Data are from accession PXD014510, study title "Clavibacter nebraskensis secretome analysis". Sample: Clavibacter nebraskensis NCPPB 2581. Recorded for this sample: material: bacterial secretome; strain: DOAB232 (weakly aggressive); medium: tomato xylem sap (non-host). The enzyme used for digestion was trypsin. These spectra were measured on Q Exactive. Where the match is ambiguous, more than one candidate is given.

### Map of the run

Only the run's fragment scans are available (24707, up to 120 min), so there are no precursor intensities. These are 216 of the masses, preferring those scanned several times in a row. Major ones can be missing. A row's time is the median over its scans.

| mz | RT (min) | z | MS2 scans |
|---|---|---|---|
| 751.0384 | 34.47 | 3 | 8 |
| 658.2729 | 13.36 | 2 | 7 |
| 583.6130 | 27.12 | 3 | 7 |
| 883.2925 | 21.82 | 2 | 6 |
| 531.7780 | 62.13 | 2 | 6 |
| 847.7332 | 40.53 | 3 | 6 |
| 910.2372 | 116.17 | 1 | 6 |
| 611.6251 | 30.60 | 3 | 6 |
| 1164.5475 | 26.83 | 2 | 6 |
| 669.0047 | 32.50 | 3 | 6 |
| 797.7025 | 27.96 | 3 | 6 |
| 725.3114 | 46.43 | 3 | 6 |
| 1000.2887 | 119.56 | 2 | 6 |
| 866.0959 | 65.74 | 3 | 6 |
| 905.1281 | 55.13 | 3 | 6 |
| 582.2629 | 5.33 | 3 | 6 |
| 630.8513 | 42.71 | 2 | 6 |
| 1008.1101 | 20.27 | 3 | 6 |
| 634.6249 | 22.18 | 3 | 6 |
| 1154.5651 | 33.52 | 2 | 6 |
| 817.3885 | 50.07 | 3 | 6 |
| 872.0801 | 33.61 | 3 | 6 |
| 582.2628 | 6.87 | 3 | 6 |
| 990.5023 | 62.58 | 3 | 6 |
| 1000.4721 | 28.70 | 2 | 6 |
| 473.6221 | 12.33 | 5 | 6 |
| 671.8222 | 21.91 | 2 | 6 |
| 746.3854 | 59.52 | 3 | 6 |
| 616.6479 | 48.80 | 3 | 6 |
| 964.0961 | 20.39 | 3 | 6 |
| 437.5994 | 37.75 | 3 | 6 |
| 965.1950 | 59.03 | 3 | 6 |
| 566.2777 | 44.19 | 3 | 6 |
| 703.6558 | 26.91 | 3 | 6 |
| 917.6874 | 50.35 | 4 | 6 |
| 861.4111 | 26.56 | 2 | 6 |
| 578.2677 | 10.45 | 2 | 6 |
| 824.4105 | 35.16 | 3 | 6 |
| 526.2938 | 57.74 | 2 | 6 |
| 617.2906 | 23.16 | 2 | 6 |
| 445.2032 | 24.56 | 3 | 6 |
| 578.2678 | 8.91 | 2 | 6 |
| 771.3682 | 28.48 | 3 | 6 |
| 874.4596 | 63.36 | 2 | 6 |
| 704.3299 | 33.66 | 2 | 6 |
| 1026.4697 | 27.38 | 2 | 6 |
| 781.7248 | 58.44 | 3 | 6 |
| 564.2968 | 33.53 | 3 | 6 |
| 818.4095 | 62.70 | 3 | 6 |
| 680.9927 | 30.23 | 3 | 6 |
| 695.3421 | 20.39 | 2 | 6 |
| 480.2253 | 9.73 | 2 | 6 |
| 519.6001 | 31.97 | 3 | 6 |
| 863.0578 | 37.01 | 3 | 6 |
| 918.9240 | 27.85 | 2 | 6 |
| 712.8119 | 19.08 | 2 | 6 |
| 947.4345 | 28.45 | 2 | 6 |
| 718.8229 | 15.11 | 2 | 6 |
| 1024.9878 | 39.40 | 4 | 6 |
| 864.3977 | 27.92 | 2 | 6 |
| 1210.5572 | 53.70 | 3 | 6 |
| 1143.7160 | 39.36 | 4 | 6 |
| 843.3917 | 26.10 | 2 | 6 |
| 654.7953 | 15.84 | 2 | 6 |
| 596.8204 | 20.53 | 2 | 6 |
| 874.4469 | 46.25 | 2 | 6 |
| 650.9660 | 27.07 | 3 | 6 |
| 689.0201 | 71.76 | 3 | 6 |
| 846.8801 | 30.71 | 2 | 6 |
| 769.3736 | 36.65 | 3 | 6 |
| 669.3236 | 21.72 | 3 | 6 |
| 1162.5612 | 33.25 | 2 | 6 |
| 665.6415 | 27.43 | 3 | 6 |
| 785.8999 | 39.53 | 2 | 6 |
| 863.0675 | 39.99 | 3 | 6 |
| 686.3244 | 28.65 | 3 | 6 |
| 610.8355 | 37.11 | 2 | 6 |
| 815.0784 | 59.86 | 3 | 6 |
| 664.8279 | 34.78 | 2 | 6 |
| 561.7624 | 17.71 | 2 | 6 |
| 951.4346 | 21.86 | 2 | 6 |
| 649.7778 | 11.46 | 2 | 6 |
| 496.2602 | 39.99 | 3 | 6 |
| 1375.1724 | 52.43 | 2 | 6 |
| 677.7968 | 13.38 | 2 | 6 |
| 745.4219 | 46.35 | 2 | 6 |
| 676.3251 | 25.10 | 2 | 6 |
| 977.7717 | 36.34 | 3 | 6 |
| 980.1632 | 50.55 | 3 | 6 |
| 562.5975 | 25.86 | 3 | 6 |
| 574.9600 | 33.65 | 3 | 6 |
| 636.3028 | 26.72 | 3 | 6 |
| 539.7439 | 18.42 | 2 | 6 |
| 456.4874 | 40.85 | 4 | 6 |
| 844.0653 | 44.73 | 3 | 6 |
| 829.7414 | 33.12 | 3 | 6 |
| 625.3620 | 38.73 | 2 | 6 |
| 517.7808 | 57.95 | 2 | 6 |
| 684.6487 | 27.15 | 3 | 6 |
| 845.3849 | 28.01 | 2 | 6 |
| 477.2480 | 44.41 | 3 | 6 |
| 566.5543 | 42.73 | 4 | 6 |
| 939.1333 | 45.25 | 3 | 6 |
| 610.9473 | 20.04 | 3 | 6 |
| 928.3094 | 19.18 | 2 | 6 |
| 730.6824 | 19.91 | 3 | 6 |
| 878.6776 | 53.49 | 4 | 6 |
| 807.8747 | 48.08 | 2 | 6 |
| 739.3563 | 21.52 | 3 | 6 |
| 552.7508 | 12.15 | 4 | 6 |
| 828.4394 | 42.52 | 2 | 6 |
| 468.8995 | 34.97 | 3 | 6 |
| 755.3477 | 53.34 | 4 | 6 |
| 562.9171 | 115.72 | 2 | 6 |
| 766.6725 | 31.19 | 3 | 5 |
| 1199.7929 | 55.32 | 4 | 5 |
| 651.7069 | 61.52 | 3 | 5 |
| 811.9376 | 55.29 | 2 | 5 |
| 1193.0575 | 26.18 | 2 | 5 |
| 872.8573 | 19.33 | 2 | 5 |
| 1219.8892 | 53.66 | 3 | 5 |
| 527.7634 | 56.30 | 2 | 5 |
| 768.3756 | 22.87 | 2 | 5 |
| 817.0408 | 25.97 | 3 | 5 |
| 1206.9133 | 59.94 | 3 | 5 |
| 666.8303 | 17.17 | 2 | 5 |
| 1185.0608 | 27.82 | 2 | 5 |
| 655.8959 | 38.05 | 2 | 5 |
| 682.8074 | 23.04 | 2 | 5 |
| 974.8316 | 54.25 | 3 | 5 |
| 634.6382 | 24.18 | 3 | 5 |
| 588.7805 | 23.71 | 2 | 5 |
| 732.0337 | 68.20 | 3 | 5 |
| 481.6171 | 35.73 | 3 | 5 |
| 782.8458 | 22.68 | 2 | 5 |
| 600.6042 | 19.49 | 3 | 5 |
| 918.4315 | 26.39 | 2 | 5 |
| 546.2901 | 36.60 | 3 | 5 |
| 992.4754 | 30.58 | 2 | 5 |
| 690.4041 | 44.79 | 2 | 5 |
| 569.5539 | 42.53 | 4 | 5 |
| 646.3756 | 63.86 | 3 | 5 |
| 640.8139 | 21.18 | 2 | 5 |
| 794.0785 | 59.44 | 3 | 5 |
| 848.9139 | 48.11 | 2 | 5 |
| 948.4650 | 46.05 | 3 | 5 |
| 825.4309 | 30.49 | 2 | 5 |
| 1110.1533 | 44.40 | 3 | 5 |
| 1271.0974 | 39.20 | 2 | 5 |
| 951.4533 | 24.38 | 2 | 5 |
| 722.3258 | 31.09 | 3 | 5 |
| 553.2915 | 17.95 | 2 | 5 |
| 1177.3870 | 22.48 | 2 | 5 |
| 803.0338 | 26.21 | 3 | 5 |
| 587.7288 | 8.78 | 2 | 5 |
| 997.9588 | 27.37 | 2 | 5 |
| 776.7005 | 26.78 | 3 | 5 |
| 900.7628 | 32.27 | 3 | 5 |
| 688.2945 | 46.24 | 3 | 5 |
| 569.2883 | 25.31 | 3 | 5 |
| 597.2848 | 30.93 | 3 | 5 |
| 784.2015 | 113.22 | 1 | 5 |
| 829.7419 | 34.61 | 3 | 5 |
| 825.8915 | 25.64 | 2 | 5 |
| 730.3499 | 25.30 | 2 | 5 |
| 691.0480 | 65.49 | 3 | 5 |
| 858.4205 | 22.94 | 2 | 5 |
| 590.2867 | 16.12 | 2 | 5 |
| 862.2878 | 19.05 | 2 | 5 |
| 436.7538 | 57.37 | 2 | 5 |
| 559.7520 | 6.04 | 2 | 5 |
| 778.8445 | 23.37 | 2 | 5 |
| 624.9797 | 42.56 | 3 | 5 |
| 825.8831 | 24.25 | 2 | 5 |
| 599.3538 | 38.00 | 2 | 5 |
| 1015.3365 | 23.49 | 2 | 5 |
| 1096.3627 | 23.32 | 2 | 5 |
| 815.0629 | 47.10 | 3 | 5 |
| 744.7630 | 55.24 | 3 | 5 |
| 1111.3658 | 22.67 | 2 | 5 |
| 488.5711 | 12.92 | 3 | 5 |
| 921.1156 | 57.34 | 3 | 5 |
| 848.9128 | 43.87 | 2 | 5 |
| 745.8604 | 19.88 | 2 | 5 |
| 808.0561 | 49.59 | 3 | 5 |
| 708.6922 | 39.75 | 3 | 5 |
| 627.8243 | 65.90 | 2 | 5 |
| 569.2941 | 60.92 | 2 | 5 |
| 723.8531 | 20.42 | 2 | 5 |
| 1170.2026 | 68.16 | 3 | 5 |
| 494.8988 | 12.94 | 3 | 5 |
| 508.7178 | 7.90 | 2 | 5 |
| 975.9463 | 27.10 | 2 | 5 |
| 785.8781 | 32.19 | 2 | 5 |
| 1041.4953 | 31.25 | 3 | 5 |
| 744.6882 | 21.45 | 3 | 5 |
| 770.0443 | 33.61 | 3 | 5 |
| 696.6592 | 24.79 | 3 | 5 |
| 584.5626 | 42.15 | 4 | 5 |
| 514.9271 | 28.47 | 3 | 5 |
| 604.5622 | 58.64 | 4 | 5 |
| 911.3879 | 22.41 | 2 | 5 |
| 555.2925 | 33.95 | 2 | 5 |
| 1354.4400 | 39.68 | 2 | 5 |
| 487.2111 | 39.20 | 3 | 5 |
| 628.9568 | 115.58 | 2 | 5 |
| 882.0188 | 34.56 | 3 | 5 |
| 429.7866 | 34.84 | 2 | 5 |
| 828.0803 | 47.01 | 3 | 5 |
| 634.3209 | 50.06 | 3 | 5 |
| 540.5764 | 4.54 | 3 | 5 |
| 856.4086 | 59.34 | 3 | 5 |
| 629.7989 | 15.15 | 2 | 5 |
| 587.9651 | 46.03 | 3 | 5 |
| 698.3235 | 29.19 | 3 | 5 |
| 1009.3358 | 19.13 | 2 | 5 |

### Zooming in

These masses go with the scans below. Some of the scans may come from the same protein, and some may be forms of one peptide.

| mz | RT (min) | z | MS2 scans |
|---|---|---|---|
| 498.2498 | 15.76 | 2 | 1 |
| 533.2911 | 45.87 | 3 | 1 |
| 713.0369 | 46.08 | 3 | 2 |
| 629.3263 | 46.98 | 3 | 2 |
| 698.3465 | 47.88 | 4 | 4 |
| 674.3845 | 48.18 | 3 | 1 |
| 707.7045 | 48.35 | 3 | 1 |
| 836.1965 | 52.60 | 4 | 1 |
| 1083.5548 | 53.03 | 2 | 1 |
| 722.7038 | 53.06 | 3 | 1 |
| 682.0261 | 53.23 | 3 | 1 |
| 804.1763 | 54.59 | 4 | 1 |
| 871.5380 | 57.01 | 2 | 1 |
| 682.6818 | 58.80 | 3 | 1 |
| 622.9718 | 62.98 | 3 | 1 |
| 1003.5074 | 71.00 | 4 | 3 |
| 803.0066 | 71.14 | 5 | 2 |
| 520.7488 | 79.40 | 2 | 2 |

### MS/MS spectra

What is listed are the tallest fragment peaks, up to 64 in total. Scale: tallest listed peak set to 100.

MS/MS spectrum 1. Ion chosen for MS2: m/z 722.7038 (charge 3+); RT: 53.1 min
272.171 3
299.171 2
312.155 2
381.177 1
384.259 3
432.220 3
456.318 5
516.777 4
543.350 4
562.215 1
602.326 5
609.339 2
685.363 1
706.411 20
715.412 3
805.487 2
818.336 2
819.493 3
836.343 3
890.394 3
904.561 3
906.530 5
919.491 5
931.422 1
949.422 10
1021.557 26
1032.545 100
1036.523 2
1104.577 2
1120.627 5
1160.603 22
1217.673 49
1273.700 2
Proposed peptides:
1. SEFSEAGQIPVDSIYSPVLK (prob. 90%)
Source protein: DNA-directed RNA polymerase subunit alpha (rpoA, A0AAI8ZK79)
Peak annotations: 1217.673 y11, 1021.557 y9, 706.411 y6, 949.422 b9, 456.318 y4, 1120.627 y10, 906.530 y8, 543.350 y5, 836.343 b8, 819.493 y7, 312.155 PVD internal, 818.336 b8-H2O, 299.171 GQI internal, 609.339 y11 2+, 931.422 b9-H2O, 562.215 b5-H2O
Looks chimeric with: TPEVDGYGAIQIAYGQIDPR (3+, m/z 721.70): 272.171 y2, 685.363 y6, 890.394 b9, 1032.545 y9, 1160.603 y10

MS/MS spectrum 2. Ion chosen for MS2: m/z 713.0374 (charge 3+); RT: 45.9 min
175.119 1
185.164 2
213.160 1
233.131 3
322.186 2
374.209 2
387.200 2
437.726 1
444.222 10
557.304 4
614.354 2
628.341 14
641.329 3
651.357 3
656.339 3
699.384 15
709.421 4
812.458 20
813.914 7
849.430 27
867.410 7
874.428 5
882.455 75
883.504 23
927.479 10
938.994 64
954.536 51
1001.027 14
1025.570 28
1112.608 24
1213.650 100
Proposed peptides:
1. M[Oxidation]LIAQRPTLTEESISEFR (prob. 90%)
Source protein: DNA-directed RNA polymerase subunit alpha (rpoA, A0AAI8ZK79)
Peak annotations: 882.455 y15 2+, 938.994 y16 2+, 867.410 y7, 651.357 y5, 233.131 a2, 322.186 y2, 374.209 b3, 175.119 y1
Looks chimeric with: VITSAAALAALGPDR (2+, m/z 713.41): 213.160 b2, 387.200 y3, 444.222 y4, 557.304 y5, 614.354 b7, 628.341 y6, 812.458 y8, 883.504 y9, 954.536 y10, 1025.570 y11, 1112.608 y12, 1213.650 y13

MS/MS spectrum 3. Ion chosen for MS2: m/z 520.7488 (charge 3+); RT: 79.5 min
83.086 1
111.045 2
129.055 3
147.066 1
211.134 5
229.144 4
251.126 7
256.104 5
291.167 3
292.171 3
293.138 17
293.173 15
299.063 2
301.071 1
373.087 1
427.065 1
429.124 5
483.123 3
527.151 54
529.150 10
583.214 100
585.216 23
Proposed peptides: no peptide assigned

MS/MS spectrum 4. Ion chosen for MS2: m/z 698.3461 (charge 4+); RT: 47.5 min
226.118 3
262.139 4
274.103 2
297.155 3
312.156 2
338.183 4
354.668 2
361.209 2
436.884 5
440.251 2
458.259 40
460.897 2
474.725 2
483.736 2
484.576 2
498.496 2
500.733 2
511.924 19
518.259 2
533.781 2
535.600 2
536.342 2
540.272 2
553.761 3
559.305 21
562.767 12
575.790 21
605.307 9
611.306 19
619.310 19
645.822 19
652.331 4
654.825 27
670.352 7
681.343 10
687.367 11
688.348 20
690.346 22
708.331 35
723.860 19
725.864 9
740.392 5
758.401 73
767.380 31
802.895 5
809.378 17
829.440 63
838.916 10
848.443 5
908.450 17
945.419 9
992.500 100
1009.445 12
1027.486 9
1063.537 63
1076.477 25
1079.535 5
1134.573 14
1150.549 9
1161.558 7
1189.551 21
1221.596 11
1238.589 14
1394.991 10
Proposed peptides: no reliable match

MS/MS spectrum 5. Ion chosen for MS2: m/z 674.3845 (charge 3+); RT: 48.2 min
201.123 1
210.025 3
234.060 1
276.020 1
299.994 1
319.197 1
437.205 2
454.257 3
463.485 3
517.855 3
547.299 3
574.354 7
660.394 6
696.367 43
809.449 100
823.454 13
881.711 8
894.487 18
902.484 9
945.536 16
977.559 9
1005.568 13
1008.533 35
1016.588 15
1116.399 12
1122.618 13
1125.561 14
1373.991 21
Proposed peptides:
1. VVRPEDLPVAGNSLAALTAK (prob. 90%)
Source protein: L-glutamate gamma-semialdehyde dehydrogenase (putA, A0AAI8ZGG0)
Peak annotations: 809.449 b7, 696.367 b6, 945.536 y10, 1005.568 b9, 574.354 y6, 319.197 y3, 201.123 y2-NH3

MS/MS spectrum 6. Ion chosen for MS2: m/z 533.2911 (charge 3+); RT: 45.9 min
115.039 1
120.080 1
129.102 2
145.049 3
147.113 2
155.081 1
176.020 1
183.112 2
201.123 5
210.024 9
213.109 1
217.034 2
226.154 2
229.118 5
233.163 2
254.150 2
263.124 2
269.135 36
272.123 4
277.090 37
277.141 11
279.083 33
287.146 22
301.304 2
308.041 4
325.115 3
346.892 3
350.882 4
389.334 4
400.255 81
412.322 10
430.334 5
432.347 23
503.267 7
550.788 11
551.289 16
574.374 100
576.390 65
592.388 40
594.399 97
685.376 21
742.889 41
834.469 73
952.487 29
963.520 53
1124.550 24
Proposed peptides:
1. IDGVLHEFSTVPGVK (prob. 99%)
Source protein: DNA-directed RNA polymerase subunit alpha (rpoA, A0AAI8ZK79)
Peak annotations: 400.255 y4, 834.469 y8, 963.520 y9, 742.889 y14 2+, 685.376 y13 2+, 550.788 y10 2+, 201.123 a2, 229.118 b2, 272.123 DGV internal, 147.113 y1, 254.150 VPG internal, 129.102 y1-H2O, 120.080 Imm-F

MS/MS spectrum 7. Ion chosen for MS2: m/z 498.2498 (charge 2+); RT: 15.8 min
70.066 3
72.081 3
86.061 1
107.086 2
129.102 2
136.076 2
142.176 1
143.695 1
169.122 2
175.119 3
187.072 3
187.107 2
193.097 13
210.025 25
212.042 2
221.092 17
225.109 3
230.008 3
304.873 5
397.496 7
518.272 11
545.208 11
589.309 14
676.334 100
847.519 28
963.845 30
Proposed peptides:
1. GYVSATQNR (prob. 90%)
Source protein: DNA-directed RNA polymerase subunit alpha (rpoA, A0AAI8ZK79)
Peak annotations: 676.334 y6, 221.092 b2, 589.309 y5, 193.097 a2, 518.272 y4, 72.081 Imm-V, 175.119 y1, 136.076 Imm-Y, 187.107 VS internal

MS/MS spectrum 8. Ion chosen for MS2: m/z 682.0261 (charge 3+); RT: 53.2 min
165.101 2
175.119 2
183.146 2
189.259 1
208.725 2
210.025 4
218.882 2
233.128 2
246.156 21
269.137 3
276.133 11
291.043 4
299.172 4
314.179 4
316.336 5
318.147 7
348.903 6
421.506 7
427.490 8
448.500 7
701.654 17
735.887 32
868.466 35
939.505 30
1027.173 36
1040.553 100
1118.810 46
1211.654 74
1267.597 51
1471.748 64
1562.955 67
Proposed peptides:
1. FQNAIPYGLTAGLHSLDAR (prob. 90%)
Source protein: L-glutamate gamma-semialdehyde dehydrogenase (putA, A0AAI8ZGG0)
Peak annotations: 1040.553 y10, 868.466 y8, 735.887 y14 2+, 939.505 y9, 246.156 y2, 276.133 b2, 318.147 PYG internal, 299.172 NAI internal, 175.119 y1

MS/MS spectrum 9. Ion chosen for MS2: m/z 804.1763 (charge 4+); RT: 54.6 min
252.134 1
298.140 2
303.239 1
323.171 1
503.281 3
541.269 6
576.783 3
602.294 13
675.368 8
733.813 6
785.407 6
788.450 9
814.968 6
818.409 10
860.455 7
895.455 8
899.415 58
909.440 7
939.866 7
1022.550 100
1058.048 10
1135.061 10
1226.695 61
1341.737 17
Proposed peptides:
1. QGAGQVTAADISAPAGVEIHNPELVIATLNEK (prob. 90%)
Source protein: DNA-directed RNA polymerase subunit alpha (rpoA, A0AAI8ZK79)
Peak annotations: 1022.550 y19 2+, 1226.695 y11, 899.415 b10, 788.450 y7, 675.368 y6, 860.455 y15 2+, 541.269 b6, 503.281 y4

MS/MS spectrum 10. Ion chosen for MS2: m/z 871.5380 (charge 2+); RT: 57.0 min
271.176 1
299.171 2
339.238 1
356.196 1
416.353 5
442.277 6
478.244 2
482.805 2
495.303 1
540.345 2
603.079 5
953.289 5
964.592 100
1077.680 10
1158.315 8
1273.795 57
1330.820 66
Proposed peptides:
1. AGGILGPVLPQVVVPVAR (prob. 90%)
Source protein: L-glutamate gamma-semialdehyde dehydrogenase (putA, A0AAI8ZGG0)
Peak annotations: 964.592 y9, 1330.820 y13, 1273.795 y12, 1077.680 y10, 442.277 y4, 299.171 b4, 482.805 y9 2+, 271.176 a4

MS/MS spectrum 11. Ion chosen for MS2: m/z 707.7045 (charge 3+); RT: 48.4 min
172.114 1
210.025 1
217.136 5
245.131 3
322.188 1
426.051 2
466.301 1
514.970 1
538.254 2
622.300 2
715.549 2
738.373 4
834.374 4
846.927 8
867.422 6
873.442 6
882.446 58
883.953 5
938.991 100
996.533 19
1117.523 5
Compared with scan 2, this peptide measures about 16.00 Da lighter. The peaks in common include scan 2's y2, y7, y15 2+ and y16 2+.
Proposed peptides:
1. MLIAQRPTLTEESISEFR (prob. 90%)
Source protein: DNA-directed RNA polymerase subunit alpha (rpoA, A0AAI8ZK79)
Peak annotations: 938.991 y16 2+, 882.446 y15 2+, 846.927 y14 2+, 867.422 y7, 873.442 y15-H2O 2+, 217.136 a2, 738.373 y6, 245.131 b2, 538.254 y4, 322.188 y2

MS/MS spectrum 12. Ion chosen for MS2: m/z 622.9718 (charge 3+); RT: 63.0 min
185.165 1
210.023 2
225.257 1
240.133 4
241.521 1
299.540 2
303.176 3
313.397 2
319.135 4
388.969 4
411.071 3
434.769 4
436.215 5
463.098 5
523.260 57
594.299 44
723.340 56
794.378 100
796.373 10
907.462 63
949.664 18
Proposed peptides:
1. GSLAETAAQMLAEAGYAGR (prob. 90%)
Source protein: ATP phosphoribosyltransferase (hisG, A0AAI8ZIP1)
Peak annotations: 794.378 y8, 907.462 y9, 523.260 y5, 723.340 y7, 594.299 y6, 796.373 y16-H2O 2+, 240.133 b3-H2O, 303.176 y3

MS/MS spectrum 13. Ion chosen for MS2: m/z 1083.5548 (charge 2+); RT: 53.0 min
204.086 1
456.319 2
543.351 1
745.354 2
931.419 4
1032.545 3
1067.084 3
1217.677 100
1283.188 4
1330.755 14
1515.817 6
The same neutral mass as scan 1, in a different charge state and at about the same time. Recurring here: scan 1's y4, y5 and y11.
Proposed peptides:
1. SEFSEAGQIPVDSIYSPVLK (prob. 90%)
Source protein: DNA-directed RNA polymerase subunit alpha (rpoA, A0AAI8ZK79)
Peak annotations: 1217.677 y11, 1330.755 y12, 931.419 b9-H2O, 456.319 y4, 543.351 y5

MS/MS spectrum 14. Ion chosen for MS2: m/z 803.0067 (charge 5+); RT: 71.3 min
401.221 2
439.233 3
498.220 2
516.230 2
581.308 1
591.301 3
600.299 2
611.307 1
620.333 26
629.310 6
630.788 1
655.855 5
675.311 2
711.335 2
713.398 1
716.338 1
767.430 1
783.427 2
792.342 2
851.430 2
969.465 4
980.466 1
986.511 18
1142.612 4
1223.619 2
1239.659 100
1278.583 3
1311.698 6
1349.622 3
Proposed peptides:
1. DLGTEISTSTESGAAAAGQQITALADQLAPGVGQPISDELK (prob. 90%)
Peak annotations: 1239.659 y12, 620.333 y12 2+, 986.511 y9, 629.310 b6, 655.855 y13 2+, 1142.612 y11, 439.233 PGVGQ internal, 1349.622 b14, 591.301 y5, 1278.583 b13, 401.221 y7 2+, 783.427 y7-H2O, 516.230 b5, 498.220 b5-H2O, 611.307 b6-H2O, 716.338 b7, 767.430 y15-H2O 2+

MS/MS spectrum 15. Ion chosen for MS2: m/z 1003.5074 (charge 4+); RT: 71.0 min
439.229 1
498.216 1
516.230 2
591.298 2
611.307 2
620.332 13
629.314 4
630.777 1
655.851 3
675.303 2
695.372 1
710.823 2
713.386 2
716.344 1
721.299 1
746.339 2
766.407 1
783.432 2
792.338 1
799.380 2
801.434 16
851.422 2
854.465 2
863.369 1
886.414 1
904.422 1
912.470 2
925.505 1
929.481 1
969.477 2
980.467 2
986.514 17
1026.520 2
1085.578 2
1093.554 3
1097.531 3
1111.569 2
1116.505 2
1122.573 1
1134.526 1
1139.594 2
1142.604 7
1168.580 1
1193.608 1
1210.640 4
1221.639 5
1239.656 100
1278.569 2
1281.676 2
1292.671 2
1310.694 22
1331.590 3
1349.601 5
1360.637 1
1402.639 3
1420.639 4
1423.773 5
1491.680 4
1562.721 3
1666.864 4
The same neutral mass as scan 14, at another charge and at about the same time. Recurring here: scan 14's b13, b14, y5, y9, y11, y12, y12 2+ and y13 2+.
Proposed peptides:
1. DLGTEISTSTESGAAAAGQQITALADQLAPGVGQPISDELK (prob. 90%)
Peak annotations: 1239.656 y12, 1310.694 y13, 986.514 y9, 801.434 y7, 620.332 y12 2+, 1142.604 y11, 1423.773 y14, 1349.601 b14, 1221.639 y12-H2O, 629.314 b6, 1491.680 b16, 1420.639 b15, 1666.864 y16, 1331.590 b14-H2O, 655.851 y13 2+, 1562.721 b17, 1402.639 b15-H2O, 1085.578 y10, 1116.505 b11-H2O, 591.298 y5, 1278.569 b13, 611.307 b6-H2O, 516.230 b5, 912.470 y8-NH3, 799.380 b8-H2O, 439.229 PGVGQ internal, 498.216 b5-H2O, 716.344 b7, 904.422 b9, 886.414 b9-H2O

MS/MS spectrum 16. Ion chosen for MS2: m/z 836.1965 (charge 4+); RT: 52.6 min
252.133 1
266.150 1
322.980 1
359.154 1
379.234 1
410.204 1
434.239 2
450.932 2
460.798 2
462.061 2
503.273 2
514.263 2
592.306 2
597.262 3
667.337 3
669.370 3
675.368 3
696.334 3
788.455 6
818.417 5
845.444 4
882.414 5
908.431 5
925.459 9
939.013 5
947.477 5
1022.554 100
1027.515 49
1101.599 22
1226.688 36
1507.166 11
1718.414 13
Compared with scan 9, the neutral mass is about 128.08 Da heavier. The peaks in common include scan 9's y4, y6, y7, y11 and y19 2+. Shifted by that mass: that scan's b10 to 1027.515 (b11 here).
Proposed peptides:
1. KQGAGQVTAADISAPAGVEIHNPELVIATLNEK (prob. 90%)
Source protein: DNA-directed RNA polymerase subunit alpha (rpoA, A0AAI8ZK79)
Peak annotations: 1022.554 y19 2+, 1027.515 b11, 1226.688 y11, 1101.599 y21 2+, 788.455 y7, 675.368 y6, 669.370 b7, 514.263 b11 2+, 503.273 y4, 359.154 TAAD internal

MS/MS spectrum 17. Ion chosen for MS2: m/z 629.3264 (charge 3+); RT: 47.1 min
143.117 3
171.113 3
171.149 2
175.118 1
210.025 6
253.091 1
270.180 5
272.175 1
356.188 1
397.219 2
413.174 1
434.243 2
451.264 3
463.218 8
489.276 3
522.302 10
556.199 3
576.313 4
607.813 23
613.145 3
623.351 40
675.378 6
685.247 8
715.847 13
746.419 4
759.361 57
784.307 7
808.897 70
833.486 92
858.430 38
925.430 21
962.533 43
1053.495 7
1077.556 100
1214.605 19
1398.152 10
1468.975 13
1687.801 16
Proposed peptides:
1. GLVVSSEHDEPITAYLR (prob. 99%)
Source protein: DNA-directed RNA polymerase subunit alpha (rpoA, A0AAI8ZK79)
Peak annotations: 1077.556 y9, 833.486 y7, 808.897 y14 2+, 759.361 y13 2+, 962.533 y8, 623.351 y5, 858.430 y15 2+, 607.813 y10 2+, 1214.605 y10, 715.847 y12 2+, 522.302 y4, 1053.495 b10, 270.180 b3, 143.117 a2, 171.113 b2, 451.264 y3, 434.243 y3-NH3, 175.118 y1, 253.091 HD internal

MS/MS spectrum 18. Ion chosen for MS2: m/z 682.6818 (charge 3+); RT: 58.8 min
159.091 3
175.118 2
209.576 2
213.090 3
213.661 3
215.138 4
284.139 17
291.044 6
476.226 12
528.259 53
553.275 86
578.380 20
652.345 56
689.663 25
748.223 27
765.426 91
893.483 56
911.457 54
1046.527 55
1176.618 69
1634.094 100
Proposed peptides:
1. ELGIDQDVPWQLVYQSR (prob. 90%)
Source protein: Coproporphyrin III ferrochelatase (hemH, A0AAI8ZGH7)
Peak annotations: 765.426 y6, 553.275 y4, 1176.618 y9, 893.483 y7, 652.345 y5, 528.259 b5, 284.139 PW internal, 215.138 a2, 159.091 Imm-W, 175.118 y1

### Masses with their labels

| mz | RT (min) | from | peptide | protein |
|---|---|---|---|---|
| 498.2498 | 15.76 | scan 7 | GYVSATQNR | rpoA |
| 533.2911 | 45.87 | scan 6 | IDGVLHEFSTVPGVK | rpoA |
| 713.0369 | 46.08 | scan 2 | M[Oxidation]LIAQRPTLTEESISEFR | rpoA |
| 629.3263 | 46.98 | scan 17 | GLVVSSEHDEPITAYLR | rpoA |
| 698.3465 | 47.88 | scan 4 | unassigned | - |
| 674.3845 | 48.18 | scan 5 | VVRPEDLPVAGNSLAALTAK | putA |
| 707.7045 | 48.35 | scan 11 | MLIAQRPTLTEESISEFR | rpoA |
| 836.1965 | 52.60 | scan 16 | KQGAGQVTAADISAPAGVEIHNPELVIATLNEK | rpoA |
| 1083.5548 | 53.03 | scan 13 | SEFSEAGQIPVDSIYSPVLK | rpoA |
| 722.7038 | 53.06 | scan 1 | SEFSEAGQIPVDSIYSPVLK | rpoA |
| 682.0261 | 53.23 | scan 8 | FQNAIPYGLTAGLHSLDAR | putA |
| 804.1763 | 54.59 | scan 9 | QGAGQVTAADISAPAGVEIHNPELVIATLNEK | rpoA |
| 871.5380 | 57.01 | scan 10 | AGGILGPVLPQVVVPVAR | putA |
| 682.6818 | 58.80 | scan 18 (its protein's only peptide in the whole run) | ELGIDQDVPWQLVYQSR | hemH (rests on one peptide) |
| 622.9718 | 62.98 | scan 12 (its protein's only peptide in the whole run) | GSLAETAAQMLAEAGYAGR | hisG (rests on one peptide) |
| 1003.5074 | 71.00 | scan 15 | DLGTEISTSTESGAAAAGQQITALADQLAPGVGQPISDELK | - |
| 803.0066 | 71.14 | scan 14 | DLGTEISTSTESGAAAAGQQITALADQLAPGVGQPISDELK | - |
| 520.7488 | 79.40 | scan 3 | unassigned | - |

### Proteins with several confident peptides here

- Scans 1, 2, 6, 7, 9, 11, 13, 16 and 17: 7 peptides of DNA-directed RNA polymerase subunit alpha (rpoA, A0AAI8ZK79). These scans cover residues 1-18, 56-70, 82-131 and 145-173 of its 331 residues.
- Scans 5, 8 and 10: 3 peptides of L-glutamate gamma-semialdehyde dehydrogenase (putA, A0AAI8ZGG0). These scans cover residues 76-95, 110-127 and 924-942 of its 1216 residues.